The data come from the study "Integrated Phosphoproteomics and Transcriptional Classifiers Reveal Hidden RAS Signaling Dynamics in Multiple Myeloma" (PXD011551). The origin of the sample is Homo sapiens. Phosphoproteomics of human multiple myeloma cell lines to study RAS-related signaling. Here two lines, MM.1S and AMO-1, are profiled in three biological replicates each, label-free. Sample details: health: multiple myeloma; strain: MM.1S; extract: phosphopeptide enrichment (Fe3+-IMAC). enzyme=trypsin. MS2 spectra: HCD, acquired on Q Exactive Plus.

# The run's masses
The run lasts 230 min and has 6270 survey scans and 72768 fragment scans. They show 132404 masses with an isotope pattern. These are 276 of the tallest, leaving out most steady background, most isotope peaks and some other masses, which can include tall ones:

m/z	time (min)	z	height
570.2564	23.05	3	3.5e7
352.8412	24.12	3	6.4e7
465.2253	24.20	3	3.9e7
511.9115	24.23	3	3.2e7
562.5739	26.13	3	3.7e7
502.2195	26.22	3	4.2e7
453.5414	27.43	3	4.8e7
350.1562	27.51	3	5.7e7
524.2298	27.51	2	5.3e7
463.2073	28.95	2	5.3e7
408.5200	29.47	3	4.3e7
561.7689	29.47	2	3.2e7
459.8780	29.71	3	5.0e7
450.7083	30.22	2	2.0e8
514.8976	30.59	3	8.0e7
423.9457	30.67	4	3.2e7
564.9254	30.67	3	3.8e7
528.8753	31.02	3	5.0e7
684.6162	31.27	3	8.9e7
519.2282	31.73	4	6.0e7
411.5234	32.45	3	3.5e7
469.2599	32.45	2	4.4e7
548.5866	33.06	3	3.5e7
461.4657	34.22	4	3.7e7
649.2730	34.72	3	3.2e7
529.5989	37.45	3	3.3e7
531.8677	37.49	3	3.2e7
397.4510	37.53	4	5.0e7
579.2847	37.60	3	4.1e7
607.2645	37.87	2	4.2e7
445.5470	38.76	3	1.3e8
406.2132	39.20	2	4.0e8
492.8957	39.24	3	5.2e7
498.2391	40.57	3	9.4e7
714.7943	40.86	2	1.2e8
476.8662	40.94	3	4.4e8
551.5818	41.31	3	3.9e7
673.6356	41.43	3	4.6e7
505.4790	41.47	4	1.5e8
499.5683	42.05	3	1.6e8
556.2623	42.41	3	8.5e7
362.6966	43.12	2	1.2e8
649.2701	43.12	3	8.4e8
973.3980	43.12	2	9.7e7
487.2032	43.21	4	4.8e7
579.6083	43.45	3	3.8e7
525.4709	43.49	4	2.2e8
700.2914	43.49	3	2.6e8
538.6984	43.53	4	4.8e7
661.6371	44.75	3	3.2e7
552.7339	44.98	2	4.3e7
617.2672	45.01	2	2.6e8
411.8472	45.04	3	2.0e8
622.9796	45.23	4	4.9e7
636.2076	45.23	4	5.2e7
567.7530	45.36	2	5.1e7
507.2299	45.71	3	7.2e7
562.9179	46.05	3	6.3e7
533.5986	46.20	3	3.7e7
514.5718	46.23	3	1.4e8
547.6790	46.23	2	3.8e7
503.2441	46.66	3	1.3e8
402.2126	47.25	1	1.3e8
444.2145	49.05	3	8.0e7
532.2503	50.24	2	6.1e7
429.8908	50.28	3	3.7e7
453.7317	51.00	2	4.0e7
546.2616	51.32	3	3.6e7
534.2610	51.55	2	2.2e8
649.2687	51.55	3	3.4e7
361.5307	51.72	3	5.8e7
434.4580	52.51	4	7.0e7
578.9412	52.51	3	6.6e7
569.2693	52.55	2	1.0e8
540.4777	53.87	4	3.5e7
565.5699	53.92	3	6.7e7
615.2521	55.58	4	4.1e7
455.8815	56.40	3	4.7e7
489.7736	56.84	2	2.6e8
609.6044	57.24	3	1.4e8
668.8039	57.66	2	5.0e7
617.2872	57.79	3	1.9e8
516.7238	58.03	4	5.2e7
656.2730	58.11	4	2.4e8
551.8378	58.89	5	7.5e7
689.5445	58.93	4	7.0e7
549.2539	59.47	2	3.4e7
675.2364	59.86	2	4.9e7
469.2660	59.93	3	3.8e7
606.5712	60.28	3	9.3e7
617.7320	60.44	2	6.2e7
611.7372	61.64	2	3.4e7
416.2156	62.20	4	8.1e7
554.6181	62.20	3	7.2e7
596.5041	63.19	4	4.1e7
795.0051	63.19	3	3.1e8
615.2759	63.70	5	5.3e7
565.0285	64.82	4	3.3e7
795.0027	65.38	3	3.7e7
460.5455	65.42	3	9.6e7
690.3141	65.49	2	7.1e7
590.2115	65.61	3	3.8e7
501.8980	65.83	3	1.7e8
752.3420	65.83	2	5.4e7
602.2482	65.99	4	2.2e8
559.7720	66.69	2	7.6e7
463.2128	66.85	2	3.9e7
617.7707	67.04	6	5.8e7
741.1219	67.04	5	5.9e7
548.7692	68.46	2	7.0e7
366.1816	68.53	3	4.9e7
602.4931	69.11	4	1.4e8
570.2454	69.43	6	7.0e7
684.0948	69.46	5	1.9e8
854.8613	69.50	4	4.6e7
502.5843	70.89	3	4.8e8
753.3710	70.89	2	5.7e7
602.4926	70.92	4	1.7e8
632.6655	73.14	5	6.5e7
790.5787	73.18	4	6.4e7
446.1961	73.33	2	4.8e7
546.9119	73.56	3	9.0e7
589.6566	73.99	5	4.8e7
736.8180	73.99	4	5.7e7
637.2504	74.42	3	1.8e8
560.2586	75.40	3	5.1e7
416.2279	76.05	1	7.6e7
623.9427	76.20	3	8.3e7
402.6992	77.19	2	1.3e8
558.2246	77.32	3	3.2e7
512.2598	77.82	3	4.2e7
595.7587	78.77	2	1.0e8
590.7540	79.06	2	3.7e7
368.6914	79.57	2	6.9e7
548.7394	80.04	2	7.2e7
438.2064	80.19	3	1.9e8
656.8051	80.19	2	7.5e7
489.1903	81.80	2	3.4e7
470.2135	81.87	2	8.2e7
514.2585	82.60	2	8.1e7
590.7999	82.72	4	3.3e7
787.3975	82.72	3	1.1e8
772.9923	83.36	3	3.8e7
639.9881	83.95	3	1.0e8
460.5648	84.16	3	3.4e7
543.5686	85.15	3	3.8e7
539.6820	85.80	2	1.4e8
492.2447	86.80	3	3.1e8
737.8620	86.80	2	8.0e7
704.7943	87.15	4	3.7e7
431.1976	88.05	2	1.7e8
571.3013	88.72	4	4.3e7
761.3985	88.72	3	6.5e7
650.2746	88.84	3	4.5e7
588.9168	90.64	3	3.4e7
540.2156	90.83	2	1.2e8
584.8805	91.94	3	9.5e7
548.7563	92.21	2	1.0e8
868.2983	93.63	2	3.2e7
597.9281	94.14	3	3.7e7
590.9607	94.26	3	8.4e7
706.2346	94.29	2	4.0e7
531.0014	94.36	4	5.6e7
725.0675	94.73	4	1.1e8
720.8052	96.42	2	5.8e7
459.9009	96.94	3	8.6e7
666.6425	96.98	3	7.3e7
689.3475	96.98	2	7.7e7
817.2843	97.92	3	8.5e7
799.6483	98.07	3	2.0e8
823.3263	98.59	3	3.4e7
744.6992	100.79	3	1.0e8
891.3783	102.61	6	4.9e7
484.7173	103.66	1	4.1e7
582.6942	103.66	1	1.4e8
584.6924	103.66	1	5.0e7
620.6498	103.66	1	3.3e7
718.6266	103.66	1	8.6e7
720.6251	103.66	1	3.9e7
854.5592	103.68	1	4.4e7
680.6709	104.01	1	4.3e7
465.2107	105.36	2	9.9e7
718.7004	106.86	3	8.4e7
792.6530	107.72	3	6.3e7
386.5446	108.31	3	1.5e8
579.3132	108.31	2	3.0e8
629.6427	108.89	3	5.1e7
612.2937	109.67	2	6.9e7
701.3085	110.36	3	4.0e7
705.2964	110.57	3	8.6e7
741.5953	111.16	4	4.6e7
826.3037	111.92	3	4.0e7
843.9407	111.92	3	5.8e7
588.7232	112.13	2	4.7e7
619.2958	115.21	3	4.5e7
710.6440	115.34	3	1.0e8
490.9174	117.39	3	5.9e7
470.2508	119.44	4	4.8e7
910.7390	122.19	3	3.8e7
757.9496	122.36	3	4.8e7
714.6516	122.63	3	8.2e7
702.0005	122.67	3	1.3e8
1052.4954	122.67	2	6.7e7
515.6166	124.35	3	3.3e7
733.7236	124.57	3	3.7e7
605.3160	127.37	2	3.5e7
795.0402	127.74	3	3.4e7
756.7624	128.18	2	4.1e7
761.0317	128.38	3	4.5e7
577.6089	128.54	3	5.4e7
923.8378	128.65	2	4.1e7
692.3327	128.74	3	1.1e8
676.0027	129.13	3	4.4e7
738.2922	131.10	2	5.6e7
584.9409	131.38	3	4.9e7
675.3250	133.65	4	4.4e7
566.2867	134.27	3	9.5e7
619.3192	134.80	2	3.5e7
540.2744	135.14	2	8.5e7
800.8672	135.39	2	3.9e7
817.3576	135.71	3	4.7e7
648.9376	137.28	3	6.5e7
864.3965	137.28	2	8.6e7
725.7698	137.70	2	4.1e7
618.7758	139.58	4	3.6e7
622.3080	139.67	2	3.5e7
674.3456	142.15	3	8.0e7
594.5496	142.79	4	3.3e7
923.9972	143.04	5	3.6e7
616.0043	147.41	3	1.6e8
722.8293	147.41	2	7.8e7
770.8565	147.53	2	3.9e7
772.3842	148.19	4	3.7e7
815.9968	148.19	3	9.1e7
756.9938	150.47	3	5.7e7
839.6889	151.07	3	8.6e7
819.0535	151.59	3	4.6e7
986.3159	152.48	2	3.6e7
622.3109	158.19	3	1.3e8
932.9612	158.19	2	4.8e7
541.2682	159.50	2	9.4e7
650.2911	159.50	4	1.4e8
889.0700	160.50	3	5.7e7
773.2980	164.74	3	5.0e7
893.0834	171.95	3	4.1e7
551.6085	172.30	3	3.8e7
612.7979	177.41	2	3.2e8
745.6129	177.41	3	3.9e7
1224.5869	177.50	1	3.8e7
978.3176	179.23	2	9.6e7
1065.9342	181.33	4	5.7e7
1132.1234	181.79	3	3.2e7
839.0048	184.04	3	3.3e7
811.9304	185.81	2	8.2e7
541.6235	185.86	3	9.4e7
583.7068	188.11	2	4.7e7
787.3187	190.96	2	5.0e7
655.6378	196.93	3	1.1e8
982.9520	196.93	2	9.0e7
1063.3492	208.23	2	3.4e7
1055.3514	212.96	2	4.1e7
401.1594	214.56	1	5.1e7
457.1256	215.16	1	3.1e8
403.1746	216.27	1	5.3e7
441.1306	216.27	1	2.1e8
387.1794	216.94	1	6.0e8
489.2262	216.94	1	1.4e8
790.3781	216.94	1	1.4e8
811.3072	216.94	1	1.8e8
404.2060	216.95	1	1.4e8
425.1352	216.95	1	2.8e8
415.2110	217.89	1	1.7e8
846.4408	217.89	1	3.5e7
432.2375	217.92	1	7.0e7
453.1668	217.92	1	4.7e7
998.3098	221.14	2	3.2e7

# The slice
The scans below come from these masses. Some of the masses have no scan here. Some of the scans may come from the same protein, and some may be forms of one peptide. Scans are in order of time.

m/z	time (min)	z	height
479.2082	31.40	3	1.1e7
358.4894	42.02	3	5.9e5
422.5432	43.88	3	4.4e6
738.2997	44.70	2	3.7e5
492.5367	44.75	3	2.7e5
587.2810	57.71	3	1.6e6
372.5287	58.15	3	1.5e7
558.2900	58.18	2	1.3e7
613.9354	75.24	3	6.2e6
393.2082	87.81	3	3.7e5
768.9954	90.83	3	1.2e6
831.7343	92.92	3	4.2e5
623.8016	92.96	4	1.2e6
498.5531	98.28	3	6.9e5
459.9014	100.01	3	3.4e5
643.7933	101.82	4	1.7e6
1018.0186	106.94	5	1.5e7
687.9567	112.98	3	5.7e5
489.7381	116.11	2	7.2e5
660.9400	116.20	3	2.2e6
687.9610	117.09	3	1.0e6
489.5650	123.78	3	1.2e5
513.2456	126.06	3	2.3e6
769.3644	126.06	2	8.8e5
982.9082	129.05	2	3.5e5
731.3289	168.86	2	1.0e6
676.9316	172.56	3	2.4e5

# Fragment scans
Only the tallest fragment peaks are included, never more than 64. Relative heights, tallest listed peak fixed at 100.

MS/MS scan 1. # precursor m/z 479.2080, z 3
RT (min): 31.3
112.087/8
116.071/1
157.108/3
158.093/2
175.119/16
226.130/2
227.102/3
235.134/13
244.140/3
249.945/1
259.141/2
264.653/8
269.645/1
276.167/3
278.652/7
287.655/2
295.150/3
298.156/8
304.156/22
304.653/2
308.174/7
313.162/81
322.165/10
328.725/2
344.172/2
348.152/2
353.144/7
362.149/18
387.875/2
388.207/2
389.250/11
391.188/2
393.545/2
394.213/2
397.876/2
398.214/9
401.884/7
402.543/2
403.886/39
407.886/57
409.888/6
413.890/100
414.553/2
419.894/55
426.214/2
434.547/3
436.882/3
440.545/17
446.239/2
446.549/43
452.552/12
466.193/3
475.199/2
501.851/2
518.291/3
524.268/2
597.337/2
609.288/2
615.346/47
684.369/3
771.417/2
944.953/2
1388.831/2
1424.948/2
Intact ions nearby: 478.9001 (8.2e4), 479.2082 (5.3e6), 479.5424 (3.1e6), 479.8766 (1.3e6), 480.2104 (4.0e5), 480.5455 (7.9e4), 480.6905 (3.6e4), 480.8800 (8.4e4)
Rank 1: RSS(ph)RSS(ph)PELTR [favoured, 75%]; alternatively RSSRS(ph)S(ph)PELTR [outside chance, 10%]; alternatively RS(ph)SRSS(ph)PELTR [outside chance, 10%]
From: Serine/arginine repetitive matrix protein 2 (SRRM2, Q9UQ35)
Labelled peaks, assuming the first: [(112.087, "Imm-R-NH3"), (157.108, "y_1-H2O+"), (158.093, "y_1-NH3+"), (175.119, "y_1+"), (226.130, "b_2-H2O+"), (235.134, "b_4-H3PO4++"), (244.140, "b_2+"), (259.141, "y_2-NH3+"), (276.167, "y_2+"), (278.652, "b_5-H3PO4++"), (308.174, "y_5++"), (313.162, "b_3-H3PO4+"), (362.149, "b_6-H3PO4++"), (389.250, "y_3+"), (446.549, "parent-H3PO4+++"), (475.199, "b_8-H3PO4++"), (518.291, "y_4+"), (597.337, "y_5-H2O+"), (615.346, "y_5+"), (684.369, "y_6-H3PO4+")]

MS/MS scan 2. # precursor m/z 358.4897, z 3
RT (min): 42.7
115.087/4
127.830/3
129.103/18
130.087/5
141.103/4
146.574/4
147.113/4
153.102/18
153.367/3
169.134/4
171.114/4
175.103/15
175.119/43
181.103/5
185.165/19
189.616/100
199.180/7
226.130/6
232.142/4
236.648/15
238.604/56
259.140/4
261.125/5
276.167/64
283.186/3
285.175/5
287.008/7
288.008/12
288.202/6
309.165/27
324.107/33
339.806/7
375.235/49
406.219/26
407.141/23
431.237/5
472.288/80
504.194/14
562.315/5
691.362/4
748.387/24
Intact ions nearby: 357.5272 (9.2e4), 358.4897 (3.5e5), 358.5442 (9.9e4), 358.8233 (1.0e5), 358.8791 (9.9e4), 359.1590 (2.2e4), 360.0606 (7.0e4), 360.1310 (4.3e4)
Rank 1: S(ph)RT(ph)PPVTR [secure, 99%]
From: Serine/arginine repetitive matrix protein 2 (SRRM2, Q9UQ35)
Labelled peaks: [(175.119, "y_1+"), (226.130, "b_2-H3PO4+"), (236.648, "y_4++"), (259.140, "y_2-NH3+"), (276.167, "y_2+"), (285.175, "y_5++"), (324.107, "b_2+"), (375.235, "y_3+"), (407.141, "b_3-H3PO4+"), (472.288, "y_4+"), (504.194, "b_4-H3PO4+")]

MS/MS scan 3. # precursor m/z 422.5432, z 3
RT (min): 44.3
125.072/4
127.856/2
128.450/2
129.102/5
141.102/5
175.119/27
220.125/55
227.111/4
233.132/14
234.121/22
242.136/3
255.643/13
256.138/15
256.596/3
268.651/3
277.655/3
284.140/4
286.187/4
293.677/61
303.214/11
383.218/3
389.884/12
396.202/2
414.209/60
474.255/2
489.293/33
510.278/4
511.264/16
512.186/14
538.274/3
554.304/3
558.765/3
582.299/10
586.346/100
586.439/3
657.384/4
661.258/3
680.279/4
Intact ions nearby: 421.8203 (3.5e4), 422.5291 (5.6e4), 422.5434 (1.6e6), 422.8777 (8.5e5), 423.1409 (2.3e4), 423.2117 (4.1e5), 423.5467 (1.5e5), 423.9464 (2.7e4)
Rank 1: SRTS(ph)PAPWKR [favoured, 75%]; alternatively SRT(ph)SPAPWKR [outside chance, 15%]; alternatively S(ph)RTSPAPWKR [outside chance, 5%]
From: Serine/arginine repetitive matrix protein 2 (SRRM2, Q9UQ35)
Labelled peaks, assuming the first: [(175.119, "y_1+"), (227.111, "b_2-NH3+"), (256.138, "b_5-H3PO4++"), (256.596, "b_4++"), (284.140, "int. PW"), (286.187, "y_2-NH3+"), (293.677, "y_4++"), (303.214, "y_2+"), (389.884, "parent-H3PO4+++"), (414.209, "b_4-H3PO4+"), (489.293, "y_3+"), (511.264, "b_5-H3PO4+"), (512.186, "b_4+"), (582.299, "b_6-H3PO4+"), (586.346, "y_4+"), (657.384, "y_5+"), (680.279, "b_6+")]

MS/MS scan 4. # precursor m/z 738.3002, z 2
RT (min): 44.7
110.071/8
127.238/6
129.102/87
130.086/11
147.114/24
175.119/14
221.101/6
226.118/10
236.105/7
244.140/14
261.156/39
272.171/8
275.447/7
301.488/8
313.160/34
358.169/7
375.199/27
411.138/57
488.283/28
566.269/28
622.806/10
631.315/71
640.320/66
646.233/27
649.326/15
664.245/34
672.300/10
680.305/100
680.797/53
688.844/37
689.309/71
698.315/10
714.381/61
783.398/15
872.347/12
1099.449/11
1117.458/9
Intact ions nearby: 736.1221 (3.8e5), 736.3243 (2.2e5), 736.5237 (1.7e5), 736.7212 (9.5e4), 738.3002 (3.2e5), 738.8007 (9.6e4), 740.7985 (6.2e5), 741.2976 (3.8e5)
Rank 1: SRS(ph)PSS(ph)PELNNK [probable, 90%]; alternatively SRS(ph)PS(ph)SPELNNK [outside chance, 5%]
From: Serine/arginine repetitive matrix protein 2 (SRRM2, Q9UQ35)
Labelled peaks, assuming the first: [(129.102, "y_1-H2O+"), (130.086, "y_1-NH3+"), (147.114, "y_1+"), (244.140, "b_2+"), (261.156, "y_2+"), (313.160, "b_3-H3PO4+"), (358.169, "y_3-NH3+"), (375.199, "y_3+"), (411.138, "b_3+"), (488.283, "y_4+"), (664.245, "b_6-H3PO4+"), (689.309, "parent-H3PO4++"), (714.381, "y_6+"), (783.398, "y_7-H3PO4+"), (1117.458, "b_10-H3PO4+")]

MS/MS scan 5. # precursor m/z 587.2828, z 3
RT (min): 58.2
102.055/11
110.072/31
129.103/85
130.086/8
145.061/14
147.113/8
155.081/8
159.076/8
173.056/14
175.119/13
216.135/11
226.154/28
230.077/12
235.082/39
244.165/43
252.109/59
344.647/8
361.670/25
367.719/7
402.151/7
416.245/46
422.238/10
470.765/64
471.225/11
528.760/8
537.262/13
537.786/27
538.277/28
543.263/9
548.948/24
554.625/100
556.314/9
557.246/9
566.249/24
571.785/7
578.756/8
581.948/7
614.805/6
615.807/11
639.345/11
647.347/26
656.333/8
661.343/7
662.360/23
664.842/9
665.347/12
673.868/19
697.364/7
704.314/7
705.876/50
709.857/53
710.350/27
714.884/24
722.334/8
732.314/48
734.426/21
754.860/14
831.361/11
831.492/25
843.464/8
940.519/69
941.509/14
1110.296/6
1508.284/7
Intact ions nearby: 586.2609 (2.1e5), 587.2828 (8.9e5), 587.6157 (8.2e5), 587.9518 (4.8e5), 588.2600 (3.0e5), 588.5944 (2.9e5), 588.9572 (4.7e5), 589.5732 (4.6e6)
Rank 1: NHSGS(ph)RTPPVALNSSR [uncertain, 60%]; alternatively NHSGSRT(ph)PPVALNSSR [outside chance, 25%]; alternatively something unlisted [outside chance, 15%]
From: Serine/arginine repetitive matrix protein 2 (SRRM2, Q9UQ35)
Labelled peaks, assuming the first: [(110.072, "Imm-H"), (145.061, "int. SG"), (175.119, "y_1+"), (235.082, "b_2-NH3+"), (252.109, "b_2+"), (361.670, "b_7-H3PO4++"), (422.238, "y_8++"), (470.765, "y_9++"), (554.625, "parent-H3PO4+++"), (557.246, "b_10++"), (647.347, "y_6+"), (662.360, "y_13-H3PO4++"), (705.876, "y_14-H3PO4++"), (722.334, "b_7-H3PO4+"), (754.860, "y_14++"), (843.464, "y_8+"), (940.519, "y_9+")]

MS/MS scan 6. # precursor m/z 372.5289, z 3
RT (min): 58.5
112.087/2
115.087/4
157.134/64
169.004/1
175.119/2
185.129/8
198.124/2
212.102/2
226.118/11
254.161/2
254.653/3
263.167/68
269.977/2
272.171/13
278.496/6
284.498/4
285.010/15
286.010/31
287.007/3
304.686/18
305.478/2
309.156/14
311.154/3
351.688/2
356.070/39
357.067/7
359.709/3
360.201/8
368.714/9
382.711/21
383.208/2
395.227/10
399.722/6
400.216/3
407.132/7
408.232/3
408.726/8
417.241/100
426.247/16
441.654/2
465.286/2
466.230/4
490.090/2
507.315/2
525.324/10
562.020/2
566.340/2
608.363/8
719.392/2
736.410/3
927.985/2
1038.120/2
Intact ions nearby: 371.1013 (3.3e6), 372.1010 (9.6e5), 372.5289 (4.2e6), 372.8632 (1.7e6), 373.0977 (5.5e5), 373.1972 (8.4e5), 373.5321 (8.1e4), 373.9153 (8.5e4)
Rank 1: ALPQT(ph)PRPR [secure, 99%]
From: Serine/arginine repetitive matrix protein 2 (SRRM2, Q9UQ35)
Labelled peaks: [(112.087, "Imm-R-NH3"), (157.134, "a_2+"), (175.119, "y_1+"), (185.129, "b_2+"), (198.124, "int. PQ-CO"), (226.118, "int. PQ"), (254.161, "y_2-H2O+"), (254.653, "y_4-NH3++"), (263.167, "y_4++"), (272.171, "y_2+"), (304.686, "y_5-H3PO4++"), (311.154, "y_7+++"), (368.714, "y_6-H3PO4++"), (407.132, "int. PQT(ph)"), (417.241, "y_7-H3PO4++"), (466.230, "y_7++"), (507.315, "y_4-H2O+"), (525.324, "y_4+"), (608.363, "y_5-H3PO4+")]

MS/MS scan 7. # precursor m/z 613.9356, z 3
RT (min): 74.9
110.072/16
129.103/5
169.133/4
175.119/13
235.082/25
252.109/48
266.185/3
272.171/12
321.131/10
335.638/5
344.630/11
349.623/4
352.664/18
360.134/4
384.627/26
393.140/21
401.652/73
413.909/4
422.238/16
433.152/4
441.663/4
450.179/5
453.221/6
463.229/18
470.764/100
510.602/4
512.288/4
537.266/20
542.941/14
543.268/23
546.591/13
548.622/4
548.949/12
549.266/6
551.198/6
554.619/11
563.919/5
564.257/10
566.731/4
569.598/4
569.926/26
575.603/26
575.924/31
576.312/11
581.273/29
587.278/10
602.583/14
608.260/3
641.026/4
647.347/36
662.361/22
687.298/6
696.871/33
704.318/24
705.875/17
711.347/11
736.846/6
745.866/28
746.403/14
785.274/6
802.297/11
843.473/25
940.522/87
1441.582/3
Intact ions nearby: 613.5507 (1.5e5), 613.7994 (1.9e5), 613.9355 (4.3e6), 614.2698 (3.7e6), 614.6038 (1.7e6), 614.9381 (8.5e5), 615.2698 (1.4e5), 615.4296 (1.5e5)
Rank 1: NHS(ph)GSRT(ph)PPVALNSSR [favoured, 80%]; alternatively NHS(ph)GS(ph)RTPPVALNSSR [outside chance, 15%]
From: Serine/arginine repetitive matrix protein 2 (SRRM2, Q9UQ35)
Labelled peaks, assuming the first: [(110.072, "Imm-H"), (175.119, "y_1+"), (235.082, "b_2-NH3+"), (252.109, "b_2+"), (321.131, "b_3-H3PO4+"), (360.134, "b_6++"), (401.652, "b_7-H3PO4++"), (422.238, "y_8++"), (450.179, "b_8-H3PO4++"), (463.229, "y_4+"), (470.764, "y_9++"), (575.924, "y_15+++"), (576.312, "y_5+"), (581.273, "parent-H3PO4+++"), (608.260, "parent-NH3+++"), (647.347, "y_6+"), (662.361, "y_13-H3PO4++"), (711.347, "y_13++"), (802.297, "b_7-H3PO4+"), (843.473, "y_8+"), (940.522, "y_9+")]

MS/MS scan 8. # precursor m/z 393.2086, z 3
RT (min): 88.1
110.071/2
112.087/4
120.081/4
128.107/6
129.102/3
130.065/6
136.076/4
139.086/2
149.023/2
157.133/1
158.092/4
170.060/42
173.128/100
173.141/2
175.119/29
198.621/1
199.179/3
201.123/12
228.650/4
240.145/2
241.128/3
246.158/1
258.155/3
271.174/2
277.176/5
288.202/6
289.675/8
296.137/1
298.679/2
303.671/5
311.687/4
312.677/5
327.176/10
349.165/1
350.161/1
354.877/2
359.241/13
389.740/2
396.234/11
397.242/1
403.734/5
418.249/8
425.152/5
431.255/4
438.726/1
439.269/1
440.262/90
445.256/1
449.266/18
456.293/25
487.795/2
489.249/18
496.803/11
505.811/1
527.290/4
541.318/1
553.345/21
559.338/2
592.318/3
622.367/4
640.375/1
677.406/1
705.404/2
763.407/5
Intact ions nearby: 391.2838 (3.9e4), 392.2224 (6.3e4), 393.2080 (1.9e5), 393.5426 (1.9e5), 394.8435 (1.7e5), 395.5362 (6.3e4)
Rank 1: SLTRS(ph)PPAIR [secure, 99%]
From: Serine/arginine repetitive matrix protein 2 (SRRM2, Q9UQ35)
Labelled peaks: [(112.087, "Imm-R-NH3"), (158.092, "y_1-NH3+"), (173.128, "a_2+"), (175.119, "y_1+"), (201.123, "b_2+"), (228.650, "y_4++"), (240.145, "int. TR-H2O"), (258.155, "int. TR"), (271.174, "y_2-NH3+"), (277.176, "y_5++"), (288.202, "y_2+"), (311.687, "y_6-H3PO4++"), (312.677, "b_6-H3PO4++"), (359.241, "y_3+"), (389.740, "y_7-H3PO4++"), (425.152, "int. TRS(ph)"), (438.726, "y_7++"), (439.269, "y_4-NH3+"), (440.262, "b_4-H2O+"), (456.293, "y_4+"), (489.249, "y_8++"), (496.803, "y_9-H3PO4++"), (527.290, "b_5-H3PO4+"), (553.345, "y_5+"), (622.367, "y_6-H3PO4+")]

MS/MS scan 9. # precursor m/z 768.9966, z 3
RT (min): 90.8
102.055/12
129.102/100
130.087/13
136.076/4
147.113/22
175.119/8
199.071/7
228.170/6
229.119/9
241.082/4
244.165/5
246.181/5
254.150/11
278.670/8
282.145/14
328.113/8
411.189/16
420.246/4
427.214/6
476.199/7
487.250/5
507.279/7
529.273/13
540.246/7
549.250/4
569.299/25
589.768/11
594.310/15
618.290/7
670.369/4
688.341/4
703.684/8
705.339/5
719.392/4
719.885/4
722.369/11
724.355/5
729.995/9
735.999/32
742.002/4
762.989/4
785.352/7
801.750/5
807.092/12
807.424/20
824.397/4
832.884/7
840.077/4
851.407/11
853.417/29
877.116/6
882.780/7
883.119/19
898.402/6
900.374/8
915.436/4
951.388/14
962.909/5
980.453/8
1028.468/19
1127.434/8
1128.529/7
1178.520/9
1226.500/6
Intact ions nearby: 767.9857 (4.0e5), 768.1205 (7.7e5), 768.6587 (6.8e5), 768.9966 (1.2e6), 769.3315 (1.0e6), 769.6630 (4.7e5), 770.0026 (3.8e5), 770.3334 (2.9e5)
Rank 1: S(ph)RSGSSQELDVKPSAS(ph)PQER [outside chance, 20%]; alternatively SRSGS(ph)SQELDVKPSAS(ph)PQER [outside chance, 15%]; alternatively SRS(ph)GSSQELDVKPSAS(ph)PQER [outside chance, 15%]; alternatively SRSGSS(ph)QELDVKPSAS(ph)PQER [outside chance, 15%]; alternatively something unlisted [outside chance, 35%]
From: Serine/arginine repetitive matrix protein 2 (SRRM2, Q9UQ35), if the peptide is right
Labelled peaks, assuming the first: [(102.055, "Imm-E"), (175.119, "y_1+"), (427.214, "y_8-H3PO4++"), (476.199, "y_8++"), (529.273, "y_4+"), (540.246, "y_9++"), (762.989, "parent-H2O+++"), (853.417, "y_8-H3PO4+"), (951.388, "y_8+"), (1127.434, "b_10+"), (1128.529, "b_11-H3PO4+"), (1226.500, "b_11+")]

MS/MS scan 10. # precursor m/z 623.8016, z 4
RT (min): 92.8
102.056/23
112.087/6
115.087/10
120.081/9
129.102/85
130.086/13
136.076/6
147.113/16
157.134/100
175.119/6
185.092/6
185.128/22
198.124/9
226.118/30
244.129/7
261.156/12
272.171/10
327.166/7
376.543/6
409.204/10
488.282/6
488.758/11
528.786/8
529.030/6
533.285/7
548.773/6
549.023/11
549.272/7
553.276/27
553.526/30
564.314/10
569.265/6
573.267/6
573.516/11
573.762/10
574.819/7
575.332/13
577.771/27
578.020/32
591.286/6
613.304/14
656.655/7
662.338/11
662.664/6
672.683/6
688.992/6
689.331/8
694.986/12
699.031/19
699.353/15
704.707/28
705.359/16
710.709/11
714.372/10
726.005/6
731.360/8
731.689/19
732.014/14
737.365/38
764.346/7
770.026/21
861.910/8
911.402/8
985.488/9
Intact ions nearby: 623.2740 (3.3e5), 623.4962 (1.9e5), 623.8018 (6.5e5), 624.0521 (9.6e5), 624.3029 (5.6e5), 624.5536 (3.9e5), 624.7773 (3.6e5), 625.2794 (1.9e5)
Rank 1: ALPQT(ph)PRPRSRS(ph)PSSPELNNK [uncertain, 40%]; alternatively ALPQTPRPRS(ph)RS(ph)PSSPELNNK [outside chance, 20%]; alternatively ALPQT(ph)PRPRS(ph)RSPSSPELNNK [outside chance, 10%]; alternatively ALPQTPRPRSRS(ph)PSS(ph)PELNNK [outside chance, 10%]; alternatively something unlisted [outside chance, 20%]
From: Serine/arginine repetitive matrix protein 2 (SRRM2, Q9UQ35), if the peptide is right
Labelled peaks, assuming the first: [(102.056, "Imm-E"), (112.087, "Imm-R-NH3"), (129.102, "y_1-H2O+"), (130.086, "y_1-NH3+"), (147.113, "y_1+"), (157.134, "a_2+"), (185.128, "b_2+"), (244.129, "y_2-NH3+"), (261.156, "y_2+"), (488.282, "y_4+"), (577.771, "y_19++++"), (578.020, "y_19++++ M+1"), (662.338, "b_11-NH3++"), (694.986, "y_17+++"), (705.359, "b_12-H3PO4++"), (714.372, "y_6+"), (770.026, "y_19+++"), (985.488, "y_9+")]

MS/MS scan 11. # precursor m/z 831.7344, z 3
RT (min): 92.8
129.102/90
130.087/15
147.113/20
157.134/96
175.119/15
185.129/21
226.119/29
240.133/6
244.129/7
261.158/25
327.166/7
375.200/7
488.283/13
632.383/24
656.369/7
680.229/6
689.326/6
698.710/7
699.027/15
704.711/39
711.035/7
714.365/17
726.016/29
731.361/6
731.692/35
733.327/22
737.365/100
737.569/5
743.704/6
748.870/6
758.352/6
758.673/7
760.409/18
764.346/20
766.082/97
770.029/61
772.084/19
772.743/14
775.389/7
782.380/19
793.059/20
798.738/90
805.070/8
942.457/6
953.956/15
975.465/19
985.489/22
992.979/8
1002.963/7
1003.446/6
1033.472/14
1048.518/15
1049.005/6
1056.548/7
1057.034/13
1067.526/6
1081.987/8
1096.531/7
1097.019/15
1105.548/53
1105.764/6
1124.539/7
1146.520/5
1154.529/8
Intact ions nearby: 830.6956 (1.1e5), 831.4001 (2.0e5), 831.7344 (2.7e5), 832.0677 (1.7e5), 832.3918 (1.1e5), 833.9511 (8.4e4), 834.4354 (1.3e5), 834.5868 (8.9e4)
Rank 1: ALPQTPRPRSRS(ph)PSS(ph)PELNNK as its M+1 isotope [outside chance, 20%]; alternatively ALPQTPRPRS(ph)RS(ph)PSSPELNNK as its M+1 isotope [outside chance, 20%]; alternatively ALPQTPRPRS(ph)RSPSS(ph)PELNNK as its M+1 isotope [outside chance, 15%]; alternatively ALPQT(ph)PRPRSRS(ph)PSSPELNNK as its M+1 isotope [outside chance, 10%]; alternatively something unlisted [outside chance, 35%]
From: Serine/arginine repetitive matrix protein 2 (SRRM2, Q9UQ35), if the peptide is right
Labelled peaks, assuming the first: [(129.102, "y_1-H2O+"), (130.087, "y_1-NH3+"), (147.113, "y_1+"), (157.134, "a_2+"), (185.129, "b_2+"), (244.129, "y_2-NH3+"), (261.158, "y_2+"), (327.166, "int. PQT"), (375.200, "y_3+"), (488.283, "y_4+"), (714.365, "y_6+"), (770.029, "y_19+++"), (798.738, "parent-H3PO4+++"), (942.457, "y_16-H3PO4++"), (953.956, "b_17-H3PO4++"), (992.979, "y_17-H3PO4++"), (1002.963, "b_17++"), (1033.472, "y_17-NH3++"), (1057.034, "y_18-H3PO4++"), (1067.526, "b_19-H3PO4++"), (1097.019, "y_18-H2O++"), (1105.548, "y_19-H3PO4++"), (1124.539, "b_20-H3PO4++"), (1154.529, "y_19++")]

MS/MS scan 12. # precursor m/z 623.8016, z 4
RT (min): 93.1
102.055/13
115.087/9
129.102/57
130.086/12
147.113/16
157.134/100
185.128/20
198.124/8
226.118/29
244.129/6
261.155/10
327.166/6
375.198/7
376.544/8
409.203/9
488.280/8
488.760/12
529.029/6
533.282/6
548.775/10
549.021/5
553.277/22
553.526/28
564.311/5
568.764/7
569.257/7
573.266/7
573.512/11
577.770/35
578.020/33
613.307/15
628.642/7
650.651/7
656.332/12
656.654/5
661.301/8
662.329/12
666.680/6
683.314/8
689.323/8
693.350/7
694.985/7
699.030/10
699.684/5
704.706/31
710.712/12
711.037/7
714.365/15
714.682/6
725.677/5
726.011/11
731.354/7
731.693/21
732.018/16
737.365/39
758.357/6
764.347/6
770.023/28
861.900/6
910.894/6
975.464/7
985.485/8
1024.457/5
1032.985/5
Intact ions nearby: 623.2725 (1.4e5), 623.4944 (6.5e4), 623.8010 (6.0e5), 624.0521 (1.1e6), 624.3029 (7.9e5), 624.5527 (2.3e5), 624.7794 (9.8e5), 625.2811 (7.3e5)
Rank 1: ALPQTPRPRSRS(ph)PSS(ph)PELNNK [outside chance, 25%]; alternatively ALPQT(ph)PRPRSRS(ph)PSSPELNNK [outside chance, 20%]; alternatively ALPQTPRPRS(ph)RS(ph)PSSPELNNK [outside chance, 10%]; alternatively ALPQT(ph)PRPRSRSPSS(ph)PELNNK [outside chance, 10%]; alternatively something unlisted [outside chance, 35%]
From: Serine/arginine repetitive matrix protein 2 (SRRM2, Q9UQ35), if the peptide is right
Labelled peaks, assuming the first: [(102.055, "Imm-E"), (129.102, "y_1-H2O+"), (130.086, "y_1-NH3+"), (147.113, "y_1+"), (157.134, "a_2+"), (185.128, "b_2+"), (244.129, "y_2-NH3+"), (261.155, "y_2+"), (327.166, "int. PQT"), (375.198, "y_3+"), (488.280, "y_4+"), (577.770, "y_19++++"), (578.020, "y_19++++ M+1"), (661.301, "y_16+++"), (694.985, "y_17+++"), (714.365, "y_6+"), (770.023, "y_19+++"), (1032.985, "y_17-H2O++")]

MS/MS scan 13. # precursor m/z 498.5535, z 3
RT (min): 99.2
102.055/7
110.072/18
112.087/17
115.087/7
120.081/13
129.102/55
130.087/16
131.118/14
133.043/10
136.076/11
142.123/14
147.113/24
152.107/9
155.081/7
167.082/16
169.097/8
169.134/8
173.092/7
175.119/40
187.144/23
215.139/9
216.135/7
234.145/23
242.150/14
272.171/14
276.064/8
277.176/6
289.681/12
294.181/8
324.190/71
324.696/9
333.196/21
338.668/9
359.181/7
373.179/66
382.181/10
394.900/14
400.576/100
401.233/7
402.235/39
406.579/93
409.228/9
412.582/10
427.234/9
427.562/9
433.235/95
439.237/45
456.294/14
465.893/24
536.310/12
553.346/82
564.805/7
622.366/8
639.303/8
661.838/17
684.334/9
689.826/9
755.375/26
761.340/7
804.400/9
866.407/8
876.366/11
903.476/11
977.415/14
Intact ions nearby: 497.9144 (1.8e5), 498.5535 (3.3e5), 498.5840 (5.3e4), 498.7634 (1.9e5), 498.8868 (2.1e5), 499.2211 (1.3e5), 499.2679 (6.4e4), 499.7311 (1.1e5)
Against scan 8, the neutral mass is about 316.03 Da heavier. The peaks in common include scan 8's y_1+, y_4+, y_5+ and y_5++.
Rank 1: RS(ph)LT(ph)RS(ph)PPAIR [favoured, 65%]; alternatively something unlisted [outside chance, 35%]
From: Serine/arginine repetitive matrix protein 2 (SRRM2, Q9UQ35), if the peptide is right
Labelled peaks: [(112.087, "Imm-R-NH3"), (175.119, "y_1+"), (277.176, "y_5++"), (338.668, "b_5-H3PO4++"), (456.294, "y_4+"), (465.893, "parent-H3PO4+++"), (536.310, "y_5-NH3+"), (553.346, "y_5+"), (622.366, "y_6-H3PO4+")]

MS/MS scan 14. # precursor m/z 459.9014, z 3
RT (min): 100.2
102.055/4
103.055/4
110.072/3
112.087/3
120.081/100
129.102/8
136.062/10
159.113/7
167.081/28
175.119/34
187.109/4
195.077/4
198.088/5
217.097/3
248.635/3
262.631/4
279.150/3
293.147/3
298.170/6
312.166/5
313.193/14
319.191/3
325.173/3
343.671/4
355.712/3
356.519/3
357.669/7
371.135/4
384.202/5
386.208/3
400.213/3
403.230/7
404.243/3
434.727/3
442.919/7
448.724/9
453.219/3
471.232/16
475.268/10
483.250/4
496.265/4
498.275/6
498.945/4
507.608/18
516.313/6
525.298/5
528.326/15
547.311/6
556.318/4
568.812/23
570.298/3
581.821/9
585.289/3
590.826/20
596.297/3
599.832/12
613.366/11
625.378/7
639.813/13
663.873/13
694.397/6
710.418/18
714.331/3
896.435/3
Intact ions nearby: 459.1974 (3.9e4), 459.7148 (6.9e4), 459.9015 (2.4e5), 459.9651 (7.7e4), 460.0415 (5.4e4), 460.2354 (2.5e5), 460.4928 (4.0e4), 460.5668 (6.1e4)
Rank 1: VSGRTS(ph)PPLLDR [probable, 90%]; alternatively VSGRT(ph)SPPLLDR [outside chance, 5%]
From: Serine/arginine repetitive matrix protein 2 (SRRM2, Q9UQ35)
Labelled peaks, assuming the first: [(112.087, "Imm-R-NH3"), (159.113, "a_2+"), (175.119, "y_1+"), (187.109, "b_2+"), (355.712, "y_6++"), (403.230, "y_3+"), (516.313, "y_4+"), (547.311, "y_10-H3PO4++"), (570.298, "b_6-H3PO4+"), (590.826, "y_11-H3PO4++"), (596.297, "y_10++"), (613.366, "y_5+"), (639.813, "y_11++"), (710.418, "y_6+")]

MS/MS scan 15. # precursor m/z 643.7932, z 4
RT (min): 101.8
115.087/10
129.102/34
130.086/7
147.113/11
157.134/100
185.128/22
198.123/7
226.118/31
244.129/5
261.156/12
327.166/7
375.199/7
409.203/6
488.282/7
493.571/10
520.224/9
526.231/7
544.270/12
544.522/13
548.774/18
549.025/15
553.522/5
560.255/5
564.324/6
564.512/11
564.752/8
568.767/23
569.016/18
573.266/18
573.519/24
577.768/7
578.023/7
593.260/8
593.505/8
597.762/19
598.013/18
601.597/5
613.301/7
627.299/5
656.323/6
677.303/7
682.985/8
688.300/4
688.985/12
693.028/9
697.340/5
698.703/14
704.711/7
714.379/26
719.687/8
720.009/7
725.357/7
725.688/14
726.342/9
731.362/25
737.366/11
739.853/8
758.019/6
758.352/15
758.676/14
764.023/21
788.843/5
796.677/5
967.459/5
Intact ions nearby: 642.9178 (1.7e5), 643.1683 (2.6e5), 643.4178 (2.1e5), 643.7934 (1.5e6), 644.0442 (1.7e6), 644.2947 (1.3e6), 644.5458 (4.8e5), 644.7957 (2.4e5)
Rank 1: ALPQT(ph)PRPRSRS(ph)PSS(ph)PELNNK [outside chance, 25%]; alternatively ALPQTPRPRS(ph)RS(ph)PSS(ph)PELNNK [outside chance, 15%]; alternatively ALPQTPRPRSRS(ph)PS(ph)S(ph)PELNNK [outside chance, 15%]; alternatively ALPQT(ph)PRPRS(ph)RS(ph)PSSPELNNK [outside chance, 5%]; alternatively something unlisted [uncertain, 40%]
From: Serine/arginine repetitive matrix protein 2 (SRRM2, Q9UQ35), if the peptide is right
Labelled peaks, assuming the first: [(129.102, "y_1-H2O+"), (130.086, "y_1-NH3+"), (147.113, "y_1+"), (157.134, "a_2+"), (185.128, "b_2+"), (244.129, "y_2-NH3+"), (261.156, "y_2+"), (375.199, "y_3+"), (488.282, "y_4+"), (597.762, "y_19++++"), (598.013, "y_19++++ M+1"), (688.300, "b_6+"), (714.379, "y_6+"), (796.677, "y_19+++")]

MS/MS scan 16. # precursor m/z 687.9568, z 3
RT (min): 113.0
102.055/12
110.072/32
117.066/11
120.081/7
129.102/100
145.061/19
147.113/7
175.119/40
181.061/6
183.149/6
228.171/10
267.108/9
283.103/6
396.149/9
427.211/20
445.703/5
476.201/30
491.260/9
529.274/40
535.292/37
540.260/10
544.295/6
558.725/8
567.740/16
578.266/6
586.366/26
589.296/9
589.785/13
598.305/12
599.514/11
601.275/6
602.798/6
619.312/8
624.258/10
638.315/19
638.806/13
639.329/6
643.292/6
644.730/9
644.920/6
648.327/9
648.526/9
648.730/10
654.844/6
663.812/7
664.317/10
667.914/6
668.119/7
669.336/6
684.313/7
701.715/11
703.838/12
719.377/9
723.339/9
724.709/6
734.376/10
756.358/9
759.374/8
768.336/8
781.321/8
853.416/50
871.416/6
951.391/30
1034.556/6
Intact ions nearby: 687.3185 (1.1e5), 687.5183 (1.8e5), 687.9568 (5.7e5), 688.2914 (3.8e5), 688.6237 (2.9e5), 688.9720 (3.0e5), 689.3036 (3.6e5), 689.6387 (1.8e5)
Rank 1: SGSS(ph)QELDVKPSAS(ph)PQER [uncertain, 45%]; alternatively SGS(ph)SQELDVKPSAS(ph)PQER [uncertain, 40%]; alternatively something unlisted [outside chance, 15%]
From: Serine/arginine repetitive matrix protein 2 (SRRM2, Q9UQ35)
Labelled peaks, assuming the first: [(102.055, "Imm-E"), (117.066, "a_2+"), (145.061, "b_2+"), (175.119, "y_1+"), (427.211, "y_8-H3PO4++"), (476.201, "y_8++"), (491.260, "y_9-H3PO4++"), (529.274, "y_4+"), (589.785, "y_10++"), (654.844, "y_12-H3PO4++"), (669.336, "y_6-H3PO4+"), (703.838, "y_12++"), (719.377, "y_13-H3PO4++"), (756.358, "y_7-H3PO4+"), (853.416, "y_8-H3PO4+"), (951.391, "y_8+")]

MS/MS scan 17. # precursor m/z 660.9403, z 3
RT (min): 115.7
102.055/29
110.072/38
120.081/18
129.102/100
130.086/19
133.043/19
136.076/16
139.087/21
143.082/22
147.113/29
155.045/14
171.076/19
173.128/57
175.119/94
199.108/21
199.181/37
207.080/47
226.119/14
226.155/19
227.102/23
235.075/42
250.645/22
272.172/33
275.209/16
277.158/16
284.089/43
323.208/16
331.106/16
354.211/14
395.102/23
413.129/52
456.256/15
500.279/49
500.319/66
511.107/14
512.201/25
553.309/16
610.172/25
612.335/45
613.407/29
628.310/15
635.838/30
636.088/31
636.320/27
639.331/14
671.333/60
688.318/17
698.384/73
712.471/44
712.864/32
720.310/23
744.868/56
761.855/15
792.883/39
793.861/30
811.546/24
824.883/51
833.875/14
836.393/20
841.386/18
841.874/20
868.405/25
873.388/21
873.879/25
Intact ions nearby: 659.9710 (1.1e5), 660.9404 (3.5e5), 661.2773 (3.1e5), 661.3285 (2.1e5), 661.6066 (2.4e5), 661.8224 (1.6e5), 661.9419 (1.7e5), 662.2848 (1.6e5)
Rank 1: M(ox)SC(cam)FSRPSM(ox)S(ph)PTPLDR [favoured, 70%]; alternatively M(ox)SC(cam)FSRPS(ph)M(ox)SPTPLDR [outside chance, 10%]; alternatively M(ox)SC(cam)FS(ph)RPSM(ox)SPTPLDR [outside chance, 10%]
From: Serine/arginine repetitive matrix protein 2 (SRRM2, Q9UQ35)
Labelled peaks, assuming the first: [(120.081, "Imm-F"), (133.043, "Imm-C(cam)"), (171.076, "b_2-CH4SO+"), (175.119, "y_1+"), (207.080, "a_2+"), (235.075, "b_2+"), (250.645, "y_4++"), (331.106, "b_3-CH4SO+"), (395.102, "b_3+"), (500.279, "y_4+"), (671.333, "y_12-H3PO4++"), (688.318, "y_12-CH4SO++"), (698.384, "y_6+"), (720.310, "y_12++"), (744.868, "y_13-H3PO4++"), (761.855, "y_13-CH4SO++"), (793.861, "y_13++"), (824.883, "y_14-H3PO4++"), (841.874, "y_14-CH4SO++"), (868.405, "y_15-H3PO4++"), (873.879, "y_14++")]

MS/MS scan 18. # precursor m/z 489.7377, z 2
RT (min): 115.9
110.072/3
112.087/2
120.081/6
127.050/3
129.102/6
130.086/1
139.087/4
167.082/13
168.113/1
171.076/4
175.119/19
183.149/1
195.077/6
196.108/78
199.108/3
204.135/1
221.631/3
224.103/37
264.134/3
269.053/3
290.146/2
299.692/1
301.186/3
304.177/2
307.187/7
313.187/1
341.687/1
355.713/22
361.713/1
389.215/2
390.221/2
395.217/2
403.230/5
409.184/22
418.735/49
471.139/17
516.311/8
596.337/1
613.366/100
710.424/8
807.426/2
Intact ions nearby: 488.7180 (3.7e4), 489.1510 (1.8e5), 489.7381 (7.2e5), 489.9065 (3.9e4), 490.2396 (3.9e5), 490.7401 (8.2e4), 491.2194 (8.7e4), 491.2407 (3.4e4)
Relative to scan 14, the neutral mass is about 399.22 Da lighter. The peaks in common include that scan's y_1+, y_3+, y_4+, y_5+, y_6+ and y_6++.
Rank 1: TS(ph)PPLLDR [probable, 95%]; alternatively T(ph)SPPLLDR [outside chance, 5%]
From: Serine/arginine repetitive matrix protein 2 (SRRM2, Q9UQ35)
Labelled peaks, assuming the first: [(112.087, "Imm-R-NH3"), (171.076, "b_2-H3PO4+"), (175.119, "y_1+"), (269.053, "b_2+"), (290.146, "y_2+"), (307.187, "y_5++"), (355.713, "y_6++"), (390.221, "y_7-H3PO4++"), (403.230, "y_3+"), (516.311, "y_4+"), (596.337, "y_5-NH3+"), (613.366, "y_5+"), (710.424, "y_6+")]

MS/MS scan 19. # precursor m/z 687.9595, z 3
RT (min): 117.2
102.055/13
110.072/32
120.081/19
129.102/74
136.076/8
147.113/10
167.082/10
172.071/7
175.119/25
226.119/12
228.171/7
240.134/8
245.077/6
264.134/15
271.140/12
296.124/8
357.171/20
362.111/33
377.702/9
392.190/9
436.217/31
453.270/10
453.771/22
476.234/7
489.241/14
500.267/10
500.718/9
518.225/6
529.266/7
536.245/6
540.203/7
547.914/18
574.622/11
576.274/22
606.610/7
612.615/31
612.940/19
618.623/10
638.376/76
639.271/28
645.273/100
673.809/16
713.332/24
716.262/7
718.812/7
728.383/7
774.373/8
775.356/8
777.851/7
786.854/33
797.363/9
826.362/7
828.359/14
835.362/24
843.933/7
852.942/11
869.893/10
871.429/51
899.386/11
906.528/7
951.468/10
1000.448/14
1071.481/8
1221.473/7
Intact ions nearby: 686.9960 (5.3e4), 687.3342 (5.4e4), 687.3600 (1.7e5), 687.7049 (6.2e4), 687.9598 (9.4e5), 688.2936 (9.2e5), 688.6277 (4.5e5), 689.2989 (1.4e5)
Rank 1: S(ph)GSS(ph)QELDVKPSASPQER [outside chance, 30%]; alternatively SGS(ph)S(ph)QELDVKPSASPQER [outside chance, 30%]; alternatively S(ph)GS(ph)SQELDVKPSASPQER [outside chance, 30%]
From: Serine/arginine repetitive matrix protein 2 (SRRM2, Q9UQ35)
Labelled peaks, assuming the first: [(102.055, "Imm-E"), (175.119, "y_1+"), (436.217, "y_8++"), (500.267, "y_9++"), (529.266, "y_4+"), (639.271, "b_12-H3PO4++"), (728.383, "y_13++"), (774.373, "y_7+"), (871.429, "y_8+")]

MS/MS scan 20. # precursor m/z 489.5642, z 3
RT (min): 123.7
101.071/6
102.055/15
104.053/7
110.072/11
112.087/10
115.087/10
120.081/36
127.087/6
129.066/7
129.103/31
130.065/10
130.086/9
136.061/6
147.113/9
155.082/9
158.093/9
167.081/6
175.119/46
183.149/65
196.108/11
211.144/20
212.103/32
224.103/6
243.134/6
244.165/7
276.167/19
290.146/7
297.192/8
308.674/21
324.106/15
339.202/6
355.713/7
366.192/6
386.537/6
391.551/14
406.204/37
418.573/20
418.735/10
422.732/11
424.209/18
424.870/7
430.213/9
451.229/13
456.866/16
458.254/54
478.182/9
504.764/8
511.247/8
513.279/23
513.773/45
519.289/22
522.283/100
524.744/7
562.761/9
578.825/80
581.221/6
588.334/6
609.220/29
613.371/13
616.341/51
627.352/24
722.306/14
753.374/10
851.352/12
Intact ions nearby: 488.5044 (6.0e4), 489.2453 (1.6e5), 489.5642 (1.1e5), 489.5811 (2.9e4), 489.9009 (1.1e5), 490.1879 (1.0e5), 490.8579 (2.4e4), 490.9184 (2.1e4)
Rank 1: RS(ph)PGMLEPLGSSR [secure, 99%]
From: Serine/arginine repetitive matrix protein 2 (SRRM2, Q9UQ35)
Labelled peaks: [(102.055, "Imm-E"), (104.053, "Imm-M"), (112.087, "Imm-R-NH3"), (158.093, "y_1-NH3+"), (175.119, "y_1+"), (308.674, "y_6++"), (324.106, "b_2+"), (406.204, "y_4+"), (478.182, "b_4+"), (511.247, "b_5-H3PO4+"), (519.289, "y_5+"), (609.220, "b_5+"), (616.341, "y_6+"), (722.306, "b_6+"), (753.374, "b_7-H3PO4+"), (851.352, "b_7+")]

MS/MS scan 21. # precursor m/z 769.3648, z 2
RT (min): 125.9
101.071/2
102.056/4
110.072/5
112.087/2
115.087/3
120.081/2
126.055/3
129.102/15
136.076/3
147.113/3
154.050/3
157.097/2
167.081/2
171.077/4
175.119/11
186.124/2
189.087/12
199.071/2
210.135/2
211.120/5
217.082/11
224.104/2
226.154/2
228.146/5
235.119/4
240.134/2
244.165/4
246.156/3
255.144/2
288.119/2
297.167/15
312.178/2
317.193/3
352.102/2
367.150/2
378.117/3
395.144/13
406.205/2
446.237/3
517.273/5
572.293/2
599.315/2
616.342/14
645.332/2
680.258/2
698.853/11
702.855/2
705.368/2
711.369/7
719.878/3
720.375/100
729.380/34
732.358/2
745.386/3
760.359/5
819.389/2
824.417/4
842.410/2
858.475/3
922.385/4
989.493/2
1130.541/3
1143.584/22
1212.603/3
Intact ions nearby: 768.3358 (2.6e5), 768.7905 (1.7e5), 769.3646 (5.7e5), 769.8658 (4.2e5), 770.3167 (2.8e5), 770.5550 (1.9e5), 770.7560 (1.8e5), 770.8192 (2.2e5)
Compared with scan 20, this peptide measures about 71.04 Da heavier. Recurring here: that scan's y_1+, y_4+ and y_6+. Shifted by that mass: scan 20's b_5+ to 680.258 (b_6+ here), b_7+ to 922.385 (b_8+ here).
Rank 1: C(triox)RSPGMLEPLGSSR [probable, 85%]; alternatively something unlisted [outside chance, 15%]
From: Serine/arginine repetitive matrix protein 2 (SRRM2, Q9UQ35)
Labelled peaks: [(102.056, "Imm-E"), (112.087, "Imm-R-NH3"), (175.119, "y_1+"), (406.205, "y_4+"), (572.293, "y_11++"), (599.315, "y_6-NH3+"), (616.342, "y_6+"), (680.258, "b_6+"), (745.386, "y_7+"), (760.359, "parent-H2O++"), (858.475, "y_8+"), (922.385, "b_8+"), (989.493, "y_9+"), (1143.584, "y_11+"), (1212.603, "y_12-H2O+")]

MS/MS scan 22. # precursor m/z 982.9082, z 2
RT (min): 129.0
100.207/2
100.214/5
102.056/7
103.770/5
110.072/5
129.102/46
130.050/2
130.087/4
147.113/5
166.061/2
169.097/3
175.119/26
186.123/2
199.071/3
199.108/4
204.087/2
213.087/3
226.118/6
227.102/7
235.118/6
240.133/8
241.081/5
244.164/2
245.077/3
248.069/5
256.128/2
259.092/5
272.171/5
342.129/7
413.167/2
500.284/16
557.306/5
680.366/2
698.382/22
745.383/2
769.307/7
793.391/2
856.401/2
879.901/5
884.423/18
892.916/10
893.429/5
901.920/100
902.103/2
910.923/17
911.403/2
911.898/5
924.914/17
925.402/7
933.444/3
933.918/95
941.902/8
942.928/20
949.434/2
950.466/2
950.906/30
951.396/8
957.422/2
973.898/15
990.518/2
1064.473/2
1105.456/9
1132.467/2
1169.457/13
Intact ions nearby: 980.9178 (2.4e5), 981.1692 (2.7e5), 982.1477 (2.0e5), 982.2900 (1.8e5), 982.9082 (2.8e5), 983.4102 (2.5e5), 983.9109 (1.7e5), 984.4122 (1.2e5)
Rank 1: MSC(cam)FSRPSM(ox)S(ph)PTPLDR [favoured, 80%]; alternatively MSC(cam)FSRPS(ph)M(ox)SPTPLDR [outside chance, 5%]; alternatively something unlisted [outside chance, 15%]
From: Serine/arginine repetitive matrix protein 2 (SRRM2, Q9UQ35)
Labelled peaks, assuming the first: [(175.119, "y_1+"), (500.284, "y_4+"), (680.366, "y_6-H2O+"), (698.382, "y_6+"), (769.307, "b_6+"), (933.918, "parent-H3PO4++"), (950.906, "parent-CH4SO++"), (973.898, "parent-H2O++"), (1169.457, "b_10-H3PO4+")]

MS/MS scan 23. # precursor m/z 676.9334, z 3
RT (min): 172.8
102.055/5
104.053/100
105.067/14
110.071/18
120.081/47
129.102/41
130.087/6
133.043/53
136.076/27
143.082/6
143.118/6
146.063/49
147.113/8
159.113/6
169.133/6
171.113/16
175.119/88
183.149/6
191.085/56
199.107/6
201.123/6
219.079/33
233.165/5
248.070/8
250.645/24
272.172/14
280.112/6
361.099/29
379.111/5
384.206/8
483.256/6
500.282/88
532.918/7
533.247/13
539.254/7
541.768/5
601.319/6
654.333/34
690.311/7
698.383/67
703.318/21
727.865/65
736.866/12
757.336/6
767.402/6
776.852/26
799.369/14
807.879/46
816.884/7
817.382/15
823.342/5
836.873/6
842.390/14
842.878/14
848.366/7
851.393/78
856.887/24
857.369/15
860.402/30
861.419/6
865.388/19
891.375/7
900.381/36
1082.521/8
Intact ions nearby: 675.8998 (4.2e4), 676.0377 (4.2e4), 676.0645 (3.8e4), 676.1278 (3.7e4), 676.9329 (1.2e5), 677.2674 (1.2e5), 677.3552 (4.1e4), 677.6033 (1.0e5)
Rank 1: MSC(cam)FS(ph)RPSMS(ph)PTPLDR [favoured, 80%]; alternatively MSC(cam)FSRPS(ph)MS(ph)PTPLDR [outside chance, 15%]
From: Serine/arginine repetitive matrix protein 2 (SRRM2, Q9UQ35)
Labelled peaks, assuming the first: [(104.053, "Imm-M"), (120.081, "Imm-F"), (133.043, "Imm-C(cam)"), (171.113, "int. PT-CO"), (175.119, "y_1+"), (191.085, "a_2+"), (199.107, "int. PT"), (219.079, "b_2+"), (248.070, "int. SC(cam)"), (250.645, "y_4++"), (361.099, "b_3-H2O+"), (379.111, "b_3+"), (384.206, "y_7-H3PO4++"), (483.256, "y_4-NH3+"), (500.282, "y_4+"), (541.768, "y_10-H3PO4++"), (698.383, "y_6+"), (703.318, "y_12-H3PO4++"), (767.402, "y_7-H3PO4+"), (776.852, "y_13-H3PO4++"), (865.388, "y_7+"), (900.381, "y_15-H3PO4++"), (1082.521, "y_10-H3PO4+")]

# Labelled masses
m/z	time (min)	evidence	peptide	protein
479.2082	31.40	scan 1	RSS(ph)RSS(ph)PELTR (site uncertain)	SRRM2
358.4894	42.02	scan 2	S(ph)RT(ph)PPVTR	SRRM2
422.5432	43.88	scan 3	SRTS(ph)PAPWKR (site uncertain)	SRRM2
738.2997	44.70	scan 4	SRS(ph)PSS(ph)PELNNK (site uncertain)	SRRM2
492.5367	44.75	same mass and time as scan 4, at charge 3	SRS(ph)PSS(ph)PELNNK (site uncertain)	SRRM2
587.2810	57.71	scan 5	NHSGS(ph)RTPPVALNSSR (site uncertain)	SRRM2
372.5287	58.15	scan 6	ALPQT(ph)PRPR	SRRM2
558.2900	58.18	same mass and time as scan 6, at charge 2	ALPQT(ph)PRPR	SRRM2
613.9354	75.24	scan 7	NHS(ph)GSRT(ph)PPVALNSSR (site uncertain)	SRRM2
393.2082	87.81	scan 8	SLTRS(ph)PPAIR	SRRM2
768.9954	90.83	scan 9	S(ph)RSGSSQELDVKPSAS(ph)PQER (only a guess)	SRRM2, if the peptide is right
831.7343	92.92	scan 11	ALPQTPRPRSRS(ph)PSS(ph)PELNNK as its M+1 isotope (only a guess)	SRRM2, if the peptide is right
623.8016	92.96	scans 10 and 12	ALPQT(ph)PRPRSRS(ph)PSSPELNNK (only a guess)	SRRM2, if the peptide is right
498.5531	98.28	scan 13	RS(ph)LT(ph)RS(ph)PPAIR (uncertain)	SRRM2, if the peptide is right
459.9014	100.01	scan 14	VSGRTS(ph)PPLLDR (site uncertain)	SRRM2
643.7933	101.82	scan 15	ALPQT(ph)PRPRSRS(ph)PSS(ph)PELNNK (only a guess)	SRRM2, if the peptide is right
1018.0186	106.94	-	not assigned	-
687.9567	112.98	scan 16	SGSS(ph)QELDVKPSAS(ph)PQER (site uncertain)	SRRM2
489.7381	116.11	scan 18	TS(ph)PPLLDR (site uncertain)	SRRM2
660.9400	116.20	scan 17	M(ox)SC(cam)FSRPSM(ox)S(ph)PTPLDR (site uncertain)	SRRM2
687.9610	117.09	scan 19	S(ph)GSS(ph)QELDVKPSASPQER (site uncertain)	SRRM2
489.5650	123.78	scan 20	RS(ph)PGMLEPLGSSR	SRRM2
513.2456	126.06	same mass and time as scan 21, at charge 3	C(triox)RSPGMLEPLGSSR	SRRM2
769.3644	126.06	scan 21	C(triox)RSPGMLEPLGSSR	SRRM2
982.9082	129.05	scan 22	MSC(cam)FSRPSM(ox)S(ph)PTPLDR (site uncertain)	SRRM2
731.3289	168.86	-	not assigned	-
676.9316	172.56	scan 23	MSC(cam)FS(ph)RPSMS(ph)PTPLDR (site uncertain)	SRRM2

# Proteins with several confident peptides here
- Scans 1, 2, 3, 4, 5, 6, 7, 8, 14, 16, 17, 18, 19, 20, 21, 22 and 23: 13 peptides of Serine/arginine repetitive matrix protein 2 (SRRM2, Q9UQ35). These scans cover residues 1488-1508, 1539-1556, 1689-1699, 1854-1863, 1925-1932, 2067-2076, 2098-2143 and 2393-2404 of its 2752 residues. Scans 9, 10, 11, 12, 13 and 15 may belong here too.